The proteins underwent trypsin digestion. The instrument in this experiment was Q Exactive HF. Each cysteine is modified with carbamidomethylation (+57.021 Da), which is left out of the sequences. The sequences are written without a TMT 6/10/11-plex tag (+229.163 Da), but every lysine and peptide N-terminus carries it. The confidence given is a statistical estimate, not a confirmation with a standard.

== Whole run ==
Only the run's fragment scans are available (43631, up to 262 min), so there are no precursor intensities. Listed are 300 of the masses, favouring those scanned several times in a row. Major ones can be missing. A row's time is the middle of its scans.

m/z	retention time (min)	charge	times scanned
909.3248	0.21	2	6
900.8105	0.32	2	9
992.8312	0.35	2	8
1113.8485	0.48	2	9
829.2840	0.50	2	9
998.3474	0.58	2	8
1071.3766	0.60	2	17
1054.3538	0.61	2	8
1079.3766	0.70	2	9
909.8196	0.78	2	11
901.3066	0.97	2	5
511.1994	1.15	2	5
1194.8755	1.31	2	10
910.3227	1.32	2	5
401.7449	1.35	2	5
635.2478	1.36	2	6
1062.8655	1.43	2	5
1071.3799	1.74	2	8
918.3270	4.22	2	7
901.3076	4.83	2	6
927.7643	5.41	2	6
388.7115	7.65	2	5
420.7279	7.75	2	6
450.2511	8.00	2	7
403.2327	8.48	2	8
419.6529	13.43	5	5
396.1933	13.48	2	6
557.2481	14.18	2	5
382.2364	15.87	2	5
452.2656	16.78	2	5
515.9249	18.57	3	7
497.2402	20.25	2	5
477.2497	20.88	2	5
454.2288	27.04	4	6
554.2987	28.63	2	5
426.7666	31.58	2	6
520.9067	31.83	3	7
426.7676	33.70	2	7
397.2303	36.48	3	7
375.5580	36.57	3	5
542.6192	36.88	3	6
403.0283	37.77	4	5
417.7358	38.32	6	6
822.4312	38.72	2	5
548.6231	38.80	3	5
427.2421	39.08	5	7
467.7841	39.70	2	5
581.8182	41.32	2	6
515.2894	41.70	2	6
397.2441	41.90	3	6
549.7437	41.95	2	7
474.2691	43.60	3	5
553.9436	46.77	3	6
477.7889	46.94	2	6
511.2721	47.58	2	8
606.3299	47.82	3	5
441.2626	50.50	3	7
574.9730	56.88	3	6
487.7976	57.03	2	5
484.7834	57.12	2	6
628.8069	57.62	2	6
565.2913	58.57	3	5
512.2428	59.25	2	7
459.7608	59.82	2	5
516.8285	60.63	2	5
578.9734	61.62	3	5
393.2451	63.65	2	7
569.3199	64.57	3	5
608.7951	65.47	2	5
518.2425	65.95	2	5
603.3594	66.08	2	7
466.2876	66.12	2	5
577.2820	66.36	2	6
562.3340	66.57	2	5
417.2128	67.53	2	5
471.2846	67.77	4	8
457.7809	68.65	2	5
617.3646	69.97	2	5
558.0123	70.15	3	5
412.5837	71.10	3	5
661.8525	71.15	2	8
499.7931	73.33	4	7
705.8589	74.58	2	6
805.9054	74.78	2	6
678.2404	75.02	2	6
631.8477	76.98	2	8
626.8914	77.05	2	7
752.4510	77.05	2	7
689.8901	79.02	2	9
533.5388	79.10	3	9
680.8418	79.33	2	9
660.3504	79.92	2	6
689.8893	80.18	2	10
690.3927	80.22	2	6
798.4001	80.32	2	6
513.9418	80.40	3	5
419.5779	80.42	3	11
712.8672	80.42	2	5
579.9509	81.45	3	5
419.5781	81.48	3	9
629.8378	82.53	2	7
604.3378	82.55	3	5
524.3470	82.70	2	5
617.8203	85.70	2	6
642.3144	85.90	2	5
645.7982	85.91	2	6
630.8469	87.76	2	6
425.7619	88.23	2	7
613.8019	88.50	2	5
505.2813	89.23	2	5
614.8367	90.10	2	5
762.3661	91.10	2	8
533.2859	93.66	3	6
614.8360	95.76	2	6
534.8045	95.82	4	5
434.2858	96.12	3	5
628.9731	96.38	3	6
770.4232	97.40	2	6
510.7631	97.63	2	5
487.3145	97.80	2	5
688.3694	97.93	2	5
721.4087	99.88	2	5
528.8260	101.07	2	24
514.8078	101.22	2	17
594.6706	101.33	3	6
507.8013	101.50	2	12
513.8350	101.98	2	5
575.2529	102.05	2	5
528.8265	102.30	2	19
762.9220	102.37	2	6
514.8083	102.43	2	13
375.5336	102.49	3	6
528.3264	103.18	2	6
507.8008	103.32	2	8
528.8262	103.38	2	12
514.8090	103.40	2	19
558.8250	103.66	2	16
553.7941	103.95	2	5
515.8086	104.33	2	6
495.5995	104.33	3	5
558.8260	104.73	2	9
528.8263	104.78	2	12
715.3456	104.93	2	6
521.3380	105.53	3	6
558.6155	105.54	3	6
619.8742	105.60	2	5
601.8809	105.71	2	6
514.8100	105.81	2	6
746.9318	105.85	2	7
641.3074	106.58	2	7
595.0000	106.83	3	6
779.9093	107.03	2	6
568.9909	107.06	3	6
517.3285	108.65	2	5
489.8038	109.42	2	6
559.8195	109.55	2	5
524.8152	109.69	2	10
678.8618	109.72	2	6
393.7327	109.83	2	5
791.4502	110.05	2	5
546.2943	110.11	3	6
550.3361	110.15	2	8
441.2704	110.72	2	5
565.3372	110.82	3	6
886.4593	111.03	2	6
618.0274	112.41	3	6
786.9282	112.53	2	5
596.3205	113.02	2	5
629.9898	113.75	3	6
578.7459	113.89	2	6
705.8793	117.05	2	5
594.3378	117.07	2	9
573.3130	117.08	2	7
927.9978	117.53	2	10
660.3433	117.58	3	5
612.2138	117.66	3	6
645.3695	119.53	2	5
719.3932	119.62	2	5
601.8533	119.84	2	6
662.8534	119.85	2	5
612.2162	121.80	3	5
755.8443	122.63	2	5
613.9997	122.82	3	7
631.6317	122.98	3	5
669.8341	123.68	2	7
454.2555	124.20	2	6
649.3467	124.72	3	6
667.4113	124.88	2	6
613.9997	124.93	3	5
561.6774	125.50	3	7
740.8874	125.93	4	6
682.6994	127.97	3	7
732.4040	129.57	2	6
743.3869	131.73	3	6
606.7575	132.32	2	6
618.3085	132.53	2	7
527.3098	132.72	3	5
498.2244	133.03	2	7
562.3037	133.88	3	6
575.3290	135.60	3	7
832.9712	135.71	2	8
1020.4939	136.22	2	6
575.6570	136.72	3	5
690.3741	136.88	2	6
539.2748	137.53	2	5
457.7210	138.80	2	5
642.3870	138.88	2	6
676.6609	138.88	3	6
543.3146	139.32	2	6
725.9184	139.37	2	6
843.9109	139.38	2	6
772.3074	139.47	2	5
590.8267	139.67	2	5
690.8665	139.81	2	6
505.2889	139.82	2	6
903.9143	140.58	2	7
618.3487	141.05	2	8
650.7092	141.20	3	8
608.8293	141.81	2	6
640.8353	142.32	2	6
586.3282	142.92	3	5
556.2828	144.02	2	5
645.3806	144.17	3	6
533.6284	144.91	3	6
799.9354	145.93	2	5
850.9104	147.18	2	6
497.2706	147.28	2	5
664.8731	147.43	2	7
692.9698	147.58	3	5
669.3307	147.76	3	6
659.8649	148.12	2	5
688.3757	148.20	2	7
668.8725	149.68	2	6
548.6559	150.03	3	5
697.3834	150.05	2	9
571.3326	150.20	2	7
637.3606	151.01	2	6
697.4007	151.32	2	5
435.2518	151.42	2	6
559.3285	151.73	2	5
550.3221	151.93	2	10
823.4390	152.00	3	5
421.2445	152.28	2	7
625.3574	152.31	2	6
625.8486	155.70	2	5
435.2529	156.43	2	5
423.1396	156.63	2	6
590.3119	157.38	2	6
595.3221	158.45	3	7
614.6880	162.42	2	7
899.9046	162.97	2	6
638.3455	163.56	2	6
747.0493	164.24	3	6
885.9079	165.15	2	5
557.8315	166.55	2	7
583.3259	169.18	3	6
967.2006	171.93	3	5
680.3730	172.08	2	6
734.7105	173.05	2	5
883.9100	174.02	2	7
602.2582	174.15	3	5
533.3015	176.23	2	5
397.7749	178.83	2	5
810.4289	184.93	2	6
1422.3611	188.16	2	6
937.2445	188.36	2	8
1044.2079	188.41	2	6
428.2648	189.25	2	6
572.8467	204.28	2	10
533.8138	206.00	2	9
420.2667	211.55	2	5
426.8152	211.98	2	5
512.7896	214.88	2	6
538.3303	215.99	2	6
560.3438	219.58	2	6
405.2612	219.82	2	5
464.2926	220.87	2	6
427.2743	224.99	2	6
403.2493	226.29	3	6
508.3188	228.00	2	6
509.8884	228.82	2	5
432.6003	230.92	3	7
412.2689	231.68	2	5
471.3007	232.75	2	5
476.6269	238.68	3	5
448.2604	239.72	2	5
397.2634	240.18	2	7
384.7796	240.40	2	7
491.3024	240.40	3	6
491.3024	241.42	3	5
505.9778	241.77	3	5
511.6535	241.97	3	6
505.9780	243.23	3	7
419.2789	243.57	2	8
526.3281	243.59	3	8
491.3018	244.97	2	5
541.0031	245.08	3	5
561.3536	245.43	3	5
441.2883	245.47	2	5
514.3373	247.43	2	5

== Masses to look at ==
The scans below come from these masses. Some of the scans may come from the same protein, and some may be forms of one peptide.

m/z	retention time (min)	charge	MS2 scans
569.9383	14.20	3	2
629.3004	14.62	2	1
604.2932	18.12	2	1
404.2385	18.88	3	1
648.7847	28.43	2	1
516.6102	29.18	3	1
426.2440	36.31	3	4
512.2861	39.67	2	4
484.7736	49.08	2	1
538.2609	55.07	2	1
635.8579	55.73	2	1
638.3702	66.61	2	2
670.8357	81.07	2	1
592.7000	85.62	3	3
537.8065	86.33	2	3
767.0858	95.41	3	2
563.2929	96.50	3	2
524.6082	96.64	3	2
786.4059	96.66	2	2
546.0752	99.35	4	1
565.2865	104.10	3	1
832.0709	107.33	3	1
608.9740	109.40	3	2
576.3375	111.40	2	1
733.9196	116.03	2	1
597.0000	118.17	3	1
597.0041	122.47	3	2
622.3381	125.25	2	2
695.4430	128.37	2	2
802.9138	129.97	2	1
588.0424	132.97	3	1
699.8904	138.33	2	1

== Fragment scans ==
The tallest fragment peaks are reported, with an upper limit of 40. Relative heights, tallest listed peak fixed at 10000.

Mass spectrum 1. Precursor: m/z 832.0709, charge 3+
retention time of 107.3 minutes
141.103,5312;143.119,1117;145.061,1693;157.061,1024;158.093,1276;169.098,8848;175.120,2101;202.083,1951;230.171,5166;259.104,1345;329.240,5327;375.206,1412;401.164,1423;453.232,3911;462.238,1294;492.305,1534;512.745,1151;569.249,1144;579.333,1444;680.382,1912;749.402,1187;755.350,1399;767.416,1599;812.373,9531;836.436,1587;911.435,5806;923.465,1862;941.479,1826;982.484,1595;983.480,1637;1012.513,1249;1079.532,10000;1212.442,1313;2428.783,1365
First choice: VYSTSSSAGSGGGSPAVGSVCYAR at M+1 (very high)
Identified fragments: 141.103 internal PA-CO; 145.061 internal GS; 158.093 y1-NH3; 169.098 internal PA; 175.120 y1; 202.083 internal GSG; 230.171 cleaved tag; 259.104 internal GSGG; 329.240 b1; 492.305 b2; 569.249 y4; 579.333 b3; 680.382 b4; 749.402 b5-H2O; 755.350 y6; 767.416 b5; 812.373 y7; 836.436 b6-H2O; 911.435 y8; 923.465 b7-H2O; 941.479 b7; 982.484 y9; 983.480 y9 M+1; 1012.513 b8; 1079.532 y10

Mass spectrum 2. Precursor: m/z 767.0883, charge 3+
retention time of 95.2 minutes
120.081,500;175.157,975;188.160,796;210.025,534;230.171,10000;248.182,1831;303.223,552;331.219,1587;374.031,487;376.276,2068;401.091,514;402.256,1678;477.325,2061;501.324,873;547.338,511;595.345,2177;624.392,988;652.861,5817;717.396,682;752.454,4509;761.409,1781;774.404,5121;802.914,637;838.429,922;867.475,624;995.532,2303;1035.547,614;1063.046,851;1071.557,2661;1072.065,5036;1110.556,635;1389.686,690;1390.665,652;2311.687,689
First choice: TAVSEKDDQDGAFTK (very high)
Identified fragments: 120.081 immonium F; 230.171 cleaved tag; 303.223 a1; 331.219 b1; 376.276 y1; 402.256 b2; 477.325 y2; 501.324 b3; 595.345 b7 2+; 624.392 y3; 652.861 b8 2+; 717.396 b5; 752.454 y5; 761.409 precursor-NH3 3+; 774.404 b10 2+; 802.914 b11 2+; 838.429 b12 2+; 867.475 y6; 995.532 y7; 1110.556 y8

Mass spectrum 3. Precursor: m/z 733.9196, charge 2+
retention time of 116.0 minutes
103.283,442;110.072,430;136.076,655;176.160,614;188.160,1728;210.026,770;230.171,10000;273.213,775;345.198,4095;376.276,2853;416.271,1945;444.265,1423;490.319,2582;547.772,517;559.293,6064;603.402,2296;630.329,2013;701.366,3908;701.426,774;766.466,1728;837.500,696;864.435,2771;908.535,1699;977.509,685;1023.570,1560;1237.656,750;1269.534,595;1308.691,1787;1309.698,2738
First choice: DVDAAYLNK (very high)
Identified fragments: 136.076 immonium Y; 230.171 cleaved tag; 345.198 b1; 376.276 y1; 416.271 a2; 444.265 b2; 490.319 y2; 559.293 b3; 603.402 y3; 630.329 b4; 701.366 b5; 766.466 y4; 837.500 y5; 864.435 b6; 908.535 y6; 977.509 b7; 1023.570 y7

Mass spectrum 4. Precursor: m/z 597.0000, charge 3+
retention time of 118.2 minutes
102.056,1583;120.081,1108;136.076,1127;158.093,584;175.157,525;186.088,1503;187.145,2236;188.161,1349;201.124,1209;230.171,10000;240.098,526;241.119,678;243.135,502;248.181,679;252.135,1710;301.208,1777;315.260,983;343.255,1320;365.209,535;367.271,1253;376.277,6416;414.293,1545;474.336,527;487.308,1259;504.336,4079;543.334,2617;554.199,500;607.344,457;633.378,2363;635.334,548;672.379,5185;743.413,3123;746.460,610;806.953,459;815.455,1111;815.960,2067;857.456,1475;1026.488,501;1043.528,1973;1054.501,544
First choice: ALEEANADLEQK (very high)
Identified fragments: 102.056 immonium E; 158.093 internal AN-CO; 186.088 internal AN; 230.171 cleaved tag; 243.135 internal LE; 301.208 b1; 376.277 y1; 414.293 b2; 487.308 y2-NH3; 504.336 y2; 543.334 b3; 633.378 y3; 672.379 b4; 743.413 b5; 746.460 y4; 857.456 b6; 1026.488 b8-NH3; 1043.528 b8

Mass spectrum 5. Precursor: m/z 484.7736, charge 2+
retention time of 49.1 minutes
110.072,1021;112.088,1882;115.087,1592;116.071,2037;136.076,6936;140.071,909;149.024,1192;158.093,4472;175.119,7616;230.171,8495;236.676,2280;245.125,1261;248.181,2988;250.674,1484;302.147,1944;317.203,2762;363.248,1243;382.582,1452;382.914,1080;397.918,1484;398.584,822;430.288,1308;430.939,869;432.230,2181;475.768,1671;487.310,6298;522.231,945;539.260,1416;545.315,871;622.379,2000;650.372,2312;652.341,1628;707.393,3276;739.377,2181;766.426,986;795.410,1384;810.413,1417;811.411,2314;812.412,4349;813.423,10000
First choice: SLGYGSR (very high)
Source protein: a variant or close relative of Keratin-associated protein (Krtap13-23, A0A571BEP9), a common contaminant
Identified fragments: 112.088 immonium R-NH3; 136.076 immonium Y; 158.093 y1-NH3; 175.119 y1; 230.171 cleaved tag; 245.125 y2-NH3; 302.147 y3-NH3; 317.203 b1; 430.288 b2; 475.768 precursor-H2O 2+; 487.310 b3; 522.231 y5-NH3; 539.260 y5; 622.379 a4; 650.372 b4; 652.341 y6; 707.393 b5

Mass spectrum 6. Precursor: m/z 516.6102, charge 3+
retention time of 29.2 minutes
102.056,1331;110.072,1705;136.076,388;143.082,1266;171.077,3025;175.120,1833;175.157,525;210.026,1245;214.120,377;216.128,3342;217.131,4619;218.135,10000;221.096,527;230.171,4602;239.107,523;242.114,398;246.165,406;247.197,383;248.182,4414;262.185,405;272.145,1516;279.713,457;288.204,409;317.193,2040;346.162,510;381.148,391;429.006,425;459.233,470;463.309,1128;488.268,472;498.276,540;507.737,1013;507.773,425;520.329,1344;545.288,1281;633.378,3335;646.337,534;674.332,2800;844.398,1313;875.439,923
First choice: GNSGEP[Oxidation]GAP[Oxidation]GSK (moderate)
Identified fragments: 102.056 immonium E; 230.171 cleaved tag; 242.114 internal P[Oxidation]GA; 317.193 y4 2+; 463.309 y2; 488.268 b3; 520.329 y3; 545.288 b4; 633.378 y4; 646.337 a5; 674.332 b5; 844.398 b7

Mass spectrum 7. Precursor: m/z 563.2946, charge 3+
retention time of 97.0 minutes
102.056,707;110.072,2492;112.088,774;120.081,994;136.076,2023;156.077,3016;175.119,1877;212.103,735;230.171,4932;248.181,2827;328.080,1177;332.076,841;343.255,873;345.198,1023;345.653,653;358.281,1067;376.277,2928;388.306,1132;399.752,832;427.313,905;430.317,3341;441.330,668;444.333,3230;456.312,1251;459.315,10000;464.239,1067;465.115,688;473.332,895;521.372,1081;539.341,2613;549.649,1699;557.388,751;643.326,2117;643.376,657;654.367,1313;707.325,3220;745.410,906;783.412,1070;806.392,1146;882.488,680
First choice: SM[Oxidation]QDVVEDYK (very high)
Identified fragments: 102.056 immonium E; 136.076 immonium Y; 230.171 cleaved tag; 376.277 y1; 464.239 b2; 539.341 y2; 643.326 b4-CH4SO; 654.367 y3; 707.325 b4; 783.412 y4; 806.392 b5

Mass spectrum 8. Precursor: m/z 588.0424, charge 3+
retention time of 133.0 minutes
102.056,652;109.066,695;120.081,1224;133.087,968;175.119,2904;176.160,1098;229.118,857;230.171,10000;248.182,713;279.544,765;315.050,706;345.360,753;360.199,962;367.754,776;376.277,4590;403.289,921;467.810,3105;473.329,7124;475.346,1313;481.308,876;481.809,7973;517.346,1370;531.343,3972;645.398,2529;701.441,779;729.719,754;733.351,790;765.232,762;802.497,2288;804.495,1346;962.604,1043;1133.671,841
First choice: FKVEVVEPK (very high)
Identified fragments: 102.056 immonium E; 120.081 immonium F; 229.118 internal VE; 230.171 cleaved tag; 367.754 b2 2+; 376.277 y1; 473.329 y2; 481.809 b4 2+; 531.343 b5 2+; 645.398 b7 2+; 701.441 y4; 962.604 b4

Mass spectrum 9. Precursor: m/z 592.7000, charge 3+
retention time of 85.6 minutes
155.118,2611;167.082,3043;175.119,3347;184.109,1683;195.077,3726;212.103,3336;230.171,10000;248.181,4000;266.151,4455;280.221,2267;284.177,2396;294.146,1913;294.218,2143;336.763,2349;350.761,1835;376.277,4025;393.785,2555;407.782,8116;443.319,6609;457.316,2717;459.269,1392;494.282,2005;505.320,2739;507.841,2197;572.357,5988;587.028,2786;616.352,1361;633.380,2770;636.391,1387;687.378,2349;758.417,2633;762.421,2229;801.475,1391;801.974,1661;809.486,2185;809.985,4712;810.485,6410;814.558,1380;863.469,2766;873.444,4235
First choice: KLNVTEQEK (very high)
Identified fragments: 230.171 cleaved tag; 294.218 b1 2+; 350.761 b2 2+; 376.277 y1; 407.782 b3 2+; 457.316 b4 2+; 505.320 y2; 507.841 b5 2+; 572.357 b6 2+; 587.028 precursor-NH3 3+; 616.352 y3-NH3; 633.380 y3; 636.391 b7 2+; 762.421 y4; 814.558 b3; 863.469 y5

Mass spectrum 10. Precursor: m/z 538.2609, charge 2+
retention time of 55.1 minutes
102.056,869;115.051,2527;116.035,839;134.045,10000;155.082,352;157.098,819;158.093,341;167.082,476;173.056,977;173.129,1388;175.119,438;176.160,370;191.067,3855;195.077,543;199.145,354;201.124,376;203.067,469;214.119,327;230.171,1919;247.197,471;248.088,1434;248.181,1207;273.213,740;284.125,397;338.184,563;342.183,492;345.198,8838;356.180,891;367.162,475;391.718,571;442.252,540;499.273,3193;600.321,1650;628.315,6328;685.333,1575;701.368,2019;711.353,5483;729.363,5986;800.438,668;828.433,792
First choice: DPGETVGGD (very high)
Identified fragments: 102.056 immonium E; 115.051 internal GG; 116.035 y1-H2O; 134.045 y1; 155.082 internal PG; 157.098 internal VG; 173.056 y2-H2O; 173.129 internal TV-CO; 191.067 y2; 201.124 internal TV; 214.119 internal VGG; 230.171 cleaved tag; 248.088 y3; 284.125 internal PGE; 345.198 b1; 442.252 b2; 499.273 b3; 600.321 a4; 628.315 b4; 701.368 a5; 711.353 b5-H2O; 729.363 b5; 800.438 a6; 828.433 b6

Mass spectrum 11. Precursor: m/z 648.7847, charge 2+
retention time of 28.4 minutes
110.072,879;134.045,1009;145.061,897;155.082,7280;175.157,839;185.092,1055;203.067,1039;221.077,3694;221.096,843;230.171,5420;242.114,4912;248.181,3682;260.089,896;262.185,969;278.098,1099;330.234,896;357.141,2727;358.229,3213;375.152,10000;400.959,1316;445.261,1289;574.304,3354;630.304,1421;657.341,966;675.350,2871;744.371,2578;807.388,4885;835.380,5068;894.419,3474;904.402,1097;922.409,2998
First choice: QSETCSPGSD (very high)
Identified fragments: 134.045 y1; 145.061 internal GS; 155.082 internal PG; 185.092 internal SP; 203.067 y2-H2O; 221.077 y2; 230.171 cleaved tag; 242.114 internal SPG; 260.089 y3-H2O; 278.098 y3; 330.234 a1; 357.141 y4-H2O; 358.229 b1; 375.152 y4; 445.261 b2; 574.304 b3; 657.341 b4-H2O; 675.350 b4; 807.388 a5; 835.380 b5; 894.419 a6; 904.402 b6-H2O; 922.409 b6

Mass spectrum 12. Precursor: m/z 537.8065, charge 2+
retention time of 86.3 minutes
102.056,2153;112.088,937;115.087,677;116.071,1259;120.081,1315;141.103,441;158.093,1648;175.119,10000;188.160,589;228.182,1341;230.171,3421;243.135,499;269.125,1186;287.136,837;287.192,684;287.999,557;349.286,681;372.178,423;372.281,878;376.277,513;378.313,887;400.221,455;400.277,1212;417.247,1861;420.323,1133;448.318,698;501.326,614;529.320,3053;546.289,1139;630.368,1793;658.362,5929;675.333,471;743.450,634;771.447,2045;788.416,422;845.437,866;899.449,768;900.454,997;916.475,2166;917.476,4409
First choice: GLEELER (very high)
Identified fragments: 102.056 immonium E; 112.088 immonium R-NH3; 158.093 y1-NH3; 175.119 y1; 230.171 cleaved tag; 243.135 internal LE; 287.136 y2-NH3; 287.192 b1; 372.178 internal LEE; 372.281 a2; 400.221 y3-NH3; 400.277 b2; 417.247 y3; 501.326 a3; 529.320 b3; 546.289 y4; 630.368 a4; 658.362 b4; 675.333 y5; 743.450 a5; 771.447 b5; 788.416 y6

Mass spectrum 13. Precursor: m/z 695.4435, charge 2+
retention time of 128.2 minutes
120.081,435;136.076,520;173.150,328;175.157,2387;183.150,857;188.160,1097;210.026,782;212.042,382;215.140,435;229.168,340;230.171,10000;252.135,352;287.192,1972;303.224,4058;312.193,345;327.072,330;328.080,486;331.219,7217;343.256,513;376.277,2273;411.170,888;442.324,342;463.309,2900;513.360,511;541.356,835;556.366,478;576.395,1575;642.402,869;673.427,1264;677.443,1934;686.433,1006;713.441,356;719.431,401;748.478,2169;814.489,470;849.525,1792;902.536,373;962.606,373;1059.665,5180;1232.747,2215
First choice: TPLTATLSK (very high)
Identified fragments: 215.140 internal LT; 230.171 cleaved tag; 303.224 a1; 312.193 internal PLT; 331.219 b1; 376.277 y1; 463.309 y2; 513.360 a3; 541.356 b3; 576.395 y3; 642.402 b4; 677.443 y4; 686.433 precursor-H2O 2+; 713.441 b5; 748.478 y5; 814.489 b6; 849.525 y6; 962.606 y7; 1059.665 y8

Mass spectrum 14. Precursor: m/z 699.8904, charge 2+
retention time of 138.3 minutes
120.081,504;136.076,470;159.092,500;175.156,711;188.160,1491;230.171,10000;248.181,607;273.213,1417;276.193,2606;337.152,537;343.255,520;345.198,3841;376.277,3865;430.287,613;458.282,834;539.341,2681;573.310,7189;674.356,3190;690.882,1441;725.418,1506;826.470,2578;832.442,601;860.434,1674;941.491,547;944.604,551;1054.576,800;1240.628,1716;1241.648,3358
First choice: DLDTWYK (very high)
Identified fragments: 136.076 immonium Y; 159.092 immonium W; 230.171 cleaved tag; 345.198 b1; 376.277 y1; 430.287 a2; 458.282 b2; 539.341 y2; 573.310 b3; 674.356 b4; 690.882 precursor-H2O 2+; 725.418 y3; 826.470 y4; 832.442 a5; 860.434 b5; 941.491 y5; 1054.576 y6

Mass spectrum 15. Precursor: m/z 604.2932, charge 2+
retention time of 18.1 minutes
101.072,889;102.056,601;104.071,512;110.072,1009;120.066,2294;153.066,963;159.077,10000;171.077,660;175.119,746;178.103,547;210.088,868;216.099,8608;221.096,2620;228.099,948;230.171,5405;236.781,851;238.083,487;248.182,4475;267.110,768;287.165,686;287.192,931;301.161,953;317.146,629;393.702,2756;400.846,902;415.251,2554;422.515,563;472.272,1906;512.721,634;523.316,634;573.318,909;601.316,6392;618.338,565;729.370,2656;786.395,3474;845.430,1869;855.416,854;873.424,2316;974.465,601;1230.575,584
First choice: GQGEQGSTGGT (very high)
Identified fragments: 101.072 immonium Q; 102.056 y1-H2O; 120.066 y1; 159.077 y2-H2O; 216.099 y3-H2O; 230.171 cleaved tag; 287.192 b1; 317.146 y4-H2O; 415.251 b2; 472.272 b3; 573.318 a4; 601.316 b4; 729.370 b5; 786.395 b6; 845.430 a7; 855.416 b7-H2O; 873.424 b7; 974.465 b8

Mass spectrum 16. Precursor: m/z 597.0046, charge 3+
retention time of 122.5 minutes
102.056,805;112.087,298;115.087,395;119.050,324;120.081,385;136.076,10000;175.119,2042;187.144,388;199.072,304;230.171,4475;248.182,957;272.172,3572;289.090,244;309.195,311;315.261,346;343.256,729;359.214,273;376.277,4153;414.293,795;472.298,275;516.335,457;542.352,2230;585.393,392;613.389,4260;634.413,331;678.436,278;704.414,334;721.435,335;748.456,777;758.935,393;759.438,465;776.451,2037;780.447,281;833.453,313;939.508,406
First choice: LAQAYYESTRK at M+1 (high)
Identified fragments: 102.056 immonium E; 112.087 immonium R-NH3; 136.076 immonium Y; 230.171 cleaved tag; 315.261 a1; 343.256 b1; 376.277 y1; 414.293 b2; 542.352 b3; 585.393 a4; 613.389 b4; 748.456 a5; 776.451 b5; 939.508 b6

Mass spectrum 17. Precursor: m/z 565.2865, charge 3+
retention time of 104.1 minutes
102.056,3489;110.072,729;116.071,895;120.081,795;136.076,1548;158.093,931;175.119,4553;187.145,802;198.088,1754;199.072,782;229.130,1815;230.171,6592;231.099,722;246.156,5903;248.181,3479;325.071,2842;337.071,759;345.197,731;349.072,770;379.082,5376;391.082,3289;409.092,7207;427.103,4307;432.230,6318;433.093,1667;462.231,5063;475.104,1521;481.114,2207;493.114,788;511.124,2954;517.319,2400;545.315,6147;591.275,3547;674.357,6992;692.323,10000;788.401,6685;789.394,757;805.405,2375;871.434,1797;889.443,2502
First choice: DSLENTLTESEAR (very high)
Identified fragments: 102.056 immonium E; 158.093 y1-NH3; 175.119 y1; 229.130 y2-NH3; 230.171 cleaved tag; 231.099 internal TE; 246.156 y2; 345.197 b1; 432.230 b2; 462.231 y4; 517.319 a3; 545.315 b3; 591.275 y5; 674.357 b4; 692.323 y6; 788.401 b5; 805.405 y7; 871.434 b6-H2O; 889.443 b6

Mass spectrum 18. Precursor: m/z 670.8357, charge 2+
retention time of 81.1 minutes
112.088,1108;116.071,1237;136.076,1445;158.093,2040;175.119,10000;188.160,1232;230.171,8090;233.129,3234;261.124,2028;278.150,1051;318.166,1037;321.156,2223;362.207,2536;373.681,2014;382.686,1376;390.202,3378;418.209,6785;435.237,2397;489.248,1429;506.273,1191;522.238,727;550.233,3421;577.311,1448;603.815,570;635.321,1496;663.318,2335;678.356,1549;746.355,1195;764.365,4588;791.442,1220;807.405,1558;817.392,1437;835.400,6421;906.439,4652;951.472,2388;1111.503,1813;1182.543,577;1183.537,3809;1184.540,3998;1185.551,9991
First choice: CCITAAPYR (very high)
Identified fragments: 112.088 immonium R-NH3; 136.076 immonium Y; 158.093 y1-NH3; 175.119 y1; 230.171 cleaved tag; 233.129 internal PY-CO; 261.124 internal PY; 321.156 y2-NH3; 362.207 a1; 390.202 b1; 418.209 y3-NH3; 435.237 y3; 489.248 y4-NH3; 506.273 y4; 522.238 a2; 550.233 b2; 577.311 y5; 635.321 a3; 663.318 b3; 678.356 y6; 746.355 b4-H2O; 764.365 b4; 791.442 y7; 807.405 a5; 817.392 b5-H2O; 835.400 b5; 906.439 b6; 951.472 y8

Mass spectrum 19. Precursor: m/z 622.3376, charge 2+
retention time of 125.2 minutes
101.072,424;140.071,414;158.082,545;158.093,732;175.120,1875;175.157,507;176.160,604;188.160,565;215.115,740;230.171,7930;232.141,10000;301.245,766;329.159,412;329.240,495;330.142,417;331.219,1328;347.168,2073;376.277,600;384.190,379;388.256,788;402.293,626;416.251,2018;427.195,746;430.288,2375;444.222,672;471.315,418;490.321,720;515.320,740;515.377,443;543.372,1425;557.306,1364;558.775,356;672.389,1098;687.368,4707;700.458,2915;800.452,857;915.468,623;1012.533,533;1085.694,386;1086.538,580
First choice: WVGDLPN[Deamidated]GR (very high)
Identified fragments: 158.093 y1-NH3; 175.120 y1; 215.115 y2-NH3; 230.171 cleaved tag; 232.141 y2; 329.159 y3-H2O; 330.142 y3-NH3; 347.168 y3; 388.256 a1; 416.251 b1; 427.195 y4-NH3; 444.222 y4; 515.320 b2; 557.306 y5; 687.368 b4; 800.452 b5; 1012.533 b7

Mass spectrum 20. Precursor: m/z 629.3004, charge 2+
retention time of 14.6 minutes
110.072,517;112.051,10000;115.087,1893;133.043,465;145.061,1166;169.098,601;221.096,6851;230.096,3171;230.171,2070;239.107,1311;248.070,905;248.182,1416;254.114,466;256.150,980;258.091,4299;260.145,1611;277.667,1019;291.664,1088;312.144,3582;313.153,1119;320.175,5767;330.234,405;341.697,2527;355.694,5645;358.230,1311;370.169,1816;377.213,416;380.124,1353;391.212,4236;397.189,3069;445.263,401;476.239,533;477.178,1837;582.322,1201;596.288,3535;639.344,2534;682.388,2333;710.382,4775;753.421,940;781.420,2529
First choice: QSHGAAPCSGG (very high)
Identified fragments: 110.072 immonium H; 133.043 immonium C(cam); 230.171 cleaved tag; 330.234 a1; 355.694 b5 2+; 358.230 b1; 380.124 y4; 391.212 b6 2+; 445.263 b2; 477.178 y5; 582.322 b3; 639.344 b4; 682.388 a5; 710.382 b5; 753.421 a6; 781.420 b6

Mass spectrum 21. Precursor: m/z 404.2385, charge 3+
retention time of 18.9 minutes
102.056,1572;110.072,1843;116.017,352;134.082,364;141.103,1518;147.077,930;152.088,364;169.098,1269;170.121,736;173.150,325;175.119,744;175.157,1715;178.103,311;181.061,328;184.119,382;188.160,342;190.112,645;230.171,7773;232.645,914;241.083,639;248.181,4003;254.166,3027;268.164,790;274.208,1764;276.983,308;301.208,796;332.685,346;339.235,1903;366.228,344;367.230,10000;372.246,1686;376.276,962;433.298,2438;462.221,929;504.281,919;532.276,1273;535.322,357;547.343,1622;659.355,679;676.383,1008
First choice: HPAENGK (very high)
Identified fragments: 102.056 immonium E; 110.072 immonium H; 184.119 b1 2+; 230.171 cleaved tag; 232.645 b2 2+; 268.164 b3 2+; 332.685 b4 2+; 339.235 a1; 367.230 b1; 376.276 y1; 433.298 y2; 535.322 b3; 547.343 y3; 659.355 y4-NH3; 676.383 y4

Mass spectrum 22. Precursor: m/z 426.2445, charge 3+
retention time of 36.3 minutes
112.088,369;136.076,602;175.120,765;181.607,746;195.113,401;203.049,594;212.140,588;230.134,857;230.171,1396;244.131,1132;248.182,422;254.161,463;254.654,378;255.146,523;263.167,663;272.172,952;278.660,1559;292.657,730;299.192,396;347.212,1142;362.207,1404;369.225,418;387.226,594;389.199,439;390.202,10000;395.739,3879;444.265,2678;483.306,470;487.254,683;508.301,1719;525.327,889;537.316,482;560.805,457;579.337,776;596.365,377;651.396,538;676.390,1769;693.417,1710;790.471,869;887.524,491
First choice: CPPPAPRPR (very high)
Identified fragments: 112.088 immonium R-NH3; 175.120 y1; 195.113 internal PP; 230.171 cleaved tag; 254.161 y2-H2O; 254.654 y4-NH3 2+; 255.146 y2-NH3; 263.167 y4 2+; 272.172 y2; 347.212 y6 2+; 362.207 a1; 387.226 y7-NH3 2+; 390.202 b1; 395.739 y7 2+; 444.265 y8 2+; 487.254 b2; 508.301 y4-NH3; 525.327 y4; 579.337 y5-NH3; 596.365 y5; 676.390 y6-NH3; 693.417 y6; 790.471 y7; 887.524 y8

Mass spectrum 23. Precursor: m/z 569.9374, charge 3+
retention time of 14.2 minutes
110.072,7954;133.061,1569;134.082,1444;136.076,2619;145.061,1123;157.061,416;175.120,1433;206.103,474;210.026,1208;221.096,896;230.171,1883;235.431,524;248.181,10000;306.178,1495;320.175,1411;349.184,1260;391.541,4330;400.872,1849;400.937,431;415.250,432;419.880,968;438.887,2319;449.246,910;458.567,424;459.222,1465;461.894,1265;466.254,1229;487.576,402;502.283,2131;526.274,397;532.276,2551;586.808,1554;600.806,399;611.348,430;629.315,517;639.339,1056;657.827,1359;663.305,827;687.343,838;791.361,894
First choice: QGSHYDQAQDSSR (very high)
Identified fragments: 110.072 immonium H; 136.076 immonium Y; 175.120 y1; 230.171 cleaved tag; 320.175 b4 2+; 349.184 y3; 415.250 b2; 459.222 b6 2+; 502.283 b3; 611.348 a4; 639.339 b4; 663.305 y6; 791.361 y7

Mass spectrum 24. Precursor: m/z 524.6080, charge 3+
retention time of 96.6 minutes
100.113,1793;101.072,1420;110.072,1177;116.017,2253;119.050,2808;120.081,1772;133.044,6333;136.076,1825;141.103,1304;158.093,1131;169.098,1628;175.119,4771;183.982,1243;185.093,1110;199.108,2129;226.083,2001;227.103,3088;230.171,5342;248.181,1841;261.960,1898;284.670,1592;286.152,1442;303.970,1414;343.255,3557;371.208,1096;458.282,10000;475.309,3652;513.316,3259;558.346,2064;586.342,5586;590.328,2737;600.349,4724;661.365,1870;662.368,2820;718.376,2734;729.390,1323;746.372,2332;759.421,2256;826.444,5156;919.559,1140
First choice: LDQCPESPLQR (very high)
Identified fragments: 101.072 immonium Q; 133.044 immonium C(cam); 158.093 y1-NH3; 175.119 y1; 185.093 internal SP; 199.108 internal PE-CO; 227.103 internal PE; 230.171 cleaved tag; 286.152 y2-NH3; 343.255 b1; 458.282 b2; 513.316 y4; 558.346 a3; 586.342 b3; 600.349 y5; 718.376 a4; 729.390 y6; 746.372 b4; 826.444 y7

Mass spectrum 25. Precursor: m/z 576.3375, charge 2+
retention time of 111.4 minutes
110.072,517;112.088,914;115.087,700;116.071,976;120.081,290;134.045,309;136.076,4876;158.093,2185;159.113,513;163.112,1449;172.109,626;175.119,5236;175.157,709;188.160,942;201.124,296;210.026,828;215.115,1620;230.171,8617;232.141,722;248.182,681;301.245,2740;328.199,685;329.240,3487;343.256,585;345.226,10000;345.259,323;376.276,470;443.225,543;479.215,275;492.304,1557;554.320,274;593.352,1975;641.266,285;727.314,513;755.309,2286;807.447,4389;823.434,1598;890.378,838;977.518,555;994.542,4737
First choice: VYTVDLGR (very high)
Identified fragments: 112.088 immonium R-NH3; 136.076 immonium Y; 158.093 y1-NH3; 175.119 y1; 201.124 internal TV; 215.115 y2-NH3; 230.171 cleaved tag; 232.141 y2; 301.245 a1; 328.199 y3-NH3; 329.240 b1; 345.226 y3; 443.225 y4-NH3; 479.215 internal YTVD; 492.304 b2; 593.352 b3; 807.447 b5; 823.434 y7

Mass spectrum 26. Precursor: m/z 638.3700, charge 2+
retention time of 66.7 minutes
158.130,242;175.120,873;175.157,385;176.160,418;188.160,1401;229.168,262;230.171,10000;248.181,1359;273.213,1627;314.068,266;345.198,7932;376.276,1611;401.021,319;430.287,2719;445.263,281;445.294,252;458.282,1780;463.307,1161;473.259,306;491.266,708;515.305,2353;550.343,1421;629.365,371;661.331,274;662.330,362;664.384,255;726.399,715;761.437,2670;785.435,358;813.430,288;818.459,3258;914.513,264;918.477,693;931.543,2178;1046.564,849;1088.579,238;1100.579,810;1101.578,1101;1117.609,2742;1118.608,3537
First choice: DLGPNSSK (very high)
Identified fragments: 230.171 cleaved tag; 345.198 b1; 376.276 y1; 430.287 a2; 445.294 y2-H2O; 458.282 b2; 463.307 y2; 515.305 b3; 550.343 y3; 629.365 precursor-H2O 2+; 664.384 y4; 726.399 b5; 761.437 y5; 785.435 a6; 813.430 b6; 818.459 y6; 914.513 y7-NH3; 931.543 y7

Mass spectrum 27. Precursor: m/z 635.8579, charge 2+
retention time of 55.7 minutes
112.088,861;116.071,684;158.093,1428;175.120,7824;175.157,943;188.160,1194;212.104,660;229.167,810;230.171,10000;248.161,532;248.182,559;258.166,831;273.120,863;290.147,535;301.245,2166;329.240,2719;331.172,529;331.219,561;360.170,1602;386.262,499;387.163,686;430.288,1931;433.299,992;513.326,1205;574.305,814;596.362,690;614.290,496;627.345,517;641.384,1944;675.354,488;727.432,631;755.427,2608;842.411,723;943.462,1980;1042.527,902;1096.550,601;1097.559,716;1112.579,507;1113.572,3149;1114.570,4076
First choice: TNETYGK (high)
Identified fragments: 230.171 cleaved tag; 331.219 b1; 433.299 y2; 574.305 b3; 596.362 y3; 627.345 precursor-NH3 2+; 675.354 b4

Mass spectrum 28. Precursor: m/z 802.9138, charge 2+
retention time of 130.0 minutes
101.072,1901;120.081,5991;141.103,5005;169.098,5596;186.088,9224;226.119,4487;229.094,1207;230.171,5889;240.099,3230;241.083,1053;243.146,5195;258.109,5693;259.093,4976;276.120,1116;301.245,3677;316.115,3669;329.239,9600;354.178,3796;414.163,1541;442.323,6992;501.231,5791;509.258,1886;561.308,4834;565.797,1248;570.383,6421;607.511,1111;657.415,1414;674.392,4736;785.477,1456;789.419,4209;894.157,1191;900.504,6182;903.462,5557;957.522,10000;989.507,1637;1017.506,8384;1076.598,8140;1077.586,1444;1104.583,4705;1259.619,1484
First choice: VIQSQDGFPAGQE (very high)
Identified fragments: 101.072 immonium Q; 120.081 immonium F; 141.103 internal PA-CO; 169.098 internal PA; 186.088 internal GQ; 226.119 internal PAG; 230.171 cleaved tag; 258.109 y2-H2O; 259.093 y2-NH3; 276.120 y2; 301.245 a1; 316.115 y3-NH3; 329.239 b1; 354.178 internal PAGQ; 442.323 b2; 501.231 y5; 570.383 b3; 657.415 b4; 785.477 b5; 900.504 b6; 957.522 b7; 1076.598 a8; 1104.583 b8

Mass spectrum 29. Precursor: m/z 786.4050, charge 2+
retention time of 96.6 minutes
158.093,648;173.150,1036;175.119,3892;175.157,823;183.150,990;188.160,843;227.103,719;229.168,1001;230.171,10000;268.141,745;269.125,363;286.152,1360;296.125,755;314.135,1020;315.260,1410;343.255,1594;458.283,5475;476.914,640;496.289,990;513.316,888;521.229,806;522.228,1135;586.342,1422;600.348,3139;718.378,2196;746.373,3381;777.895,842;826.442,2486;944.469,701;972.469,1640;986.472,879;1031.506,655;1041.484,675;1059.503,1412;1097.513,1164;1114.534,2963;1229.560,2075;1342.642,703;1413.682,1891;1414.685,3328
Same neutral mass as scan 24, at another charge and at about the same time. Recurring here: scan 24's b1, b2, b3, b4, y1, y4, y5 and y7.
First choice: LDQCPESPLQR (very high)
Identified fragments: 158.093 y1-NH3; 175.119 y1; 227.103 internal PE; 230.171 cleaved tag; 286.152 y2-NH3; 296.125 internal PES-H2O; 314.135 internal PES; 315.260 a1; 343.255 b1; 458.283 b2; 496.289 y4-NH3; 513.316 y4; 586.342 b3; 600.348 y5; 718.378 a4; 746.373 b4; 777.895 precursor-NH3 2+; 826.442 y7; 944.469 a6; 972.469 b6; 986.472 y8; 1031.506 a7; 1041.484 b7-H2O; 1059.503 b7; 1097.513 y9-NH3; 1114.534 y9; 1229.560 y10

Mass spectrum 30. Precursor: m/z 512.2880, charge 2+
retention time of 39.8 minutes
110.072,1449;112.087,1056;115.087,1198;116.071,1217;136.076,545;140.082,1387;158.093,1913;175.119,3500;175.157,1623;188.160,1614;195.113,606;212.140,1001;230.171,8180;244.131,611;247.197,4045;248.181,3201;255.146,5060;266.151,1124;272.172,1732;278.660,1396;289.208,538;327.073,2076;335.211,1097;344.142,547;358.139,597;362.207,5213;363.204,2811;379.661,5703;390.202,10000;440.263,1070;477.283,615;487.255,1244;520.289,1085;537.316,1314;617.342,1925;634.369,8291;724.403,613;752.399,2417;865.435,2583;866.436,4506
Relative to scan 22, this peptide measures about 253.15 Da lighter. Shared peaks include that scan's b1, b2, y1 and y2. Shifted by that mass: scan 22's y6 to 440.263 (y4 here), y7 to 537.316 (y5 here), y8 to 634.369 (y6 here).
First choice: CPPPAPR (very high)
Identified fragments: 112.087 immonium R-NH3; 158.093 y1-NH3; 175.119 y1; 195.113 internal PP; 230.171 cleaved tag; 255.146 y2-NH3; 266.151 internal PPA; 272.172 y2; 362.207 a1; 363.204 internal PPPA; 390.202 b1; 440.263 y4; 487.255 b2; 520.289 y5-NH3; 537.316 y5; 617.342 y6-NH3; 634.369 y6; 724.403 a5; 752.399 b5

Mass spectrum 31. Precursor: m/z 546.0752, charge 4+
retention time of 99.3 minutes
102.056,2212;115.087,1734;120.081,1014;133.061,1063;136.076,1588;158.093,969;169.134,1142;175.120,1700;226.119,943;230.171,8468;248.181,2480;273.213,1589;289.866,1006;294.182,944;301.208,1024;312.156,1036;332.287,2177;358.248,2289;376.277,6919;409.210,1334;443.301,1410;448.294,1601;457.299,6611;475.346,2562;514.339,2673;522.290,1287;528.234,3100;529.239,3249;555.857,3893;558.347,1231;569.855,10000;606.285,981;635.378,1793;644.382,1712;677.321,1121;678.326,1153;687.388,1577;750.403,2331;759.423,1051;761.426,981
First choice: KQPTPQPPVDCVK (very high)
Identified fragments: 230.171 cleaved tag; 294.182 internal PPV; 312.156 internal PVD; 358.248 b2 2+; 376.277 y1; 409.210 internal PPVD; 448.294 b4-H2O 2+; 457.299 b4 2+; 475.346 y2; 522.290 y7 2+; 569.855 b6 2+; 635.378 y3; 750.403 y4

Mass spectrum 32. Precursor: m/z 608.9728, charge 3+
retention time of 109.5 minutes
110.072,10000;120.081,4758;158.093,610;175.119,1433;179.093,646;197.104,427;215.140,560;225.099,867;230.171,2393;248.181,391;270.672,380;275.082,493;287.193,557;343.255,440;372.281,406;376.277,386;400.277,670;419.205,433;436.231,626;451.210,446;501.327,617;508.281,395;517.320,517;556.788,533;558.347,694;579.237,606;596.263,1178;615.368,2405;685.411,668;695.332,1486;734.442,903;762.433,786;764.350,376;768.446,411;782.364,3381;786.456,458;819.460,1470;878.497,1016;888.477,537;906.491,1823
First choice: GLTGGFGSHSVCGGFR (very high)
Identified fragments: 110.072 immonium H; 120.081 immonium F; 158.093 y1-NH3; 175.119 y1; 197.104 internal SH-CO; 215.140 internal LT; 225.099 internal SH; 230.171 cleaved tag; 275.082 internal CGG; 287.193 b1; 372.281 a2; 400.277 b2; 419.205 y4-NH3; 436.231 y4; 451.210 y8-H2O 2+; 501.327 b3; 556.788 b10-H2O 2+; 558.347 b4; 579.237 y5-NH3; 596.263 y5; 615.368 b5; 695.332 y6; 734.442 a6; 762.433 b6; 764.350 y7-H2O; 782.364 y7; 819.460 b7; 878.497 a8; 888.477 b8-H2O; 906.491 b8

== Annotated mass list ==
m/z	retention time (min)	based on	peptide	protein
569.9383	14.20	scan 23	QGSHYDQAQDSSR	-
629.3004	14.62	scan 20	QSHGAAPCSGG	-
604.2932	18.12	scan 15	GQGEQGSTGGT	-
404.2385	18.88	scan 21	HPAENGK	-
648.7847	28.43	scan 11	QSETCSPGSD	-
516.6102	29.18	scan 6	GNSGEP[Oxidation]GAP[Oxidation]GSK (uncertain)	-
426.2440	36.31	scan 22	CPPPAPRPR	-
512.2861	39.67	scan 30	CPPPAPR	-
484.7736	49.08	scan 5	SLGYGSR	a variant or close relative of Krtap13-23, a contaminant
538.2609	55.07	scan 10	DPGETVGGD	-
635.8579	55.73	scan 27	TNETYGK	-
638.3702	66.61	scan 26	DLGPNSSK	-
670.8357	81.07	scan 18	CCITAAPYR	-
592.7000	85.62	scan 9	KLNVTEQEK	-
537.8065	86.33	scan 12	GLEELER	-
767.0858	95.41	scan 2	TAVSEKDDQDGAFTK	-
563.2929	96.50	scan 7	SM[Oxidation]QDVVEDYK	-
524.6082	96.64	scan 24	LDQCPESPLQR	-
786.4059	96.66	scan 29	LDQCPESPLQR	-
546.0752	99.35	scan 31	KQPTPQPPVDCVK	-
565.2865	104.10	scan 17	DSLENTLTESEAR	-
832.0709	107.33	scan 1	VYSTSSSAGSGGGSPAVGSVCYAR at M+1	-
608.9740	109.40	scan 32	GLTGGFGSHSVCGGFR	-
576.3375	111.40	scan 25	VYTVDLGR	-
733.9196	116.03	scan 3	DVDAAYLNK	-
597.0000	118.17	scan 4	ALEEANADLEQK	-
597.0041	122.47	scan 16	LAQAYYESTRK at M+1	-
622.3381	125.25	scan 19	WVGDLPN[Deamidated]GR	-
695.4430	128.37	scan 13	TPLTATLSK	-
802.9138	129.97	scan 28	VIQSQDGFPAGQE	-
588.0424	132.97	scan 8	FKVEVVEPK	-
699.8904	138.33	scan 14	DLDTWYK	-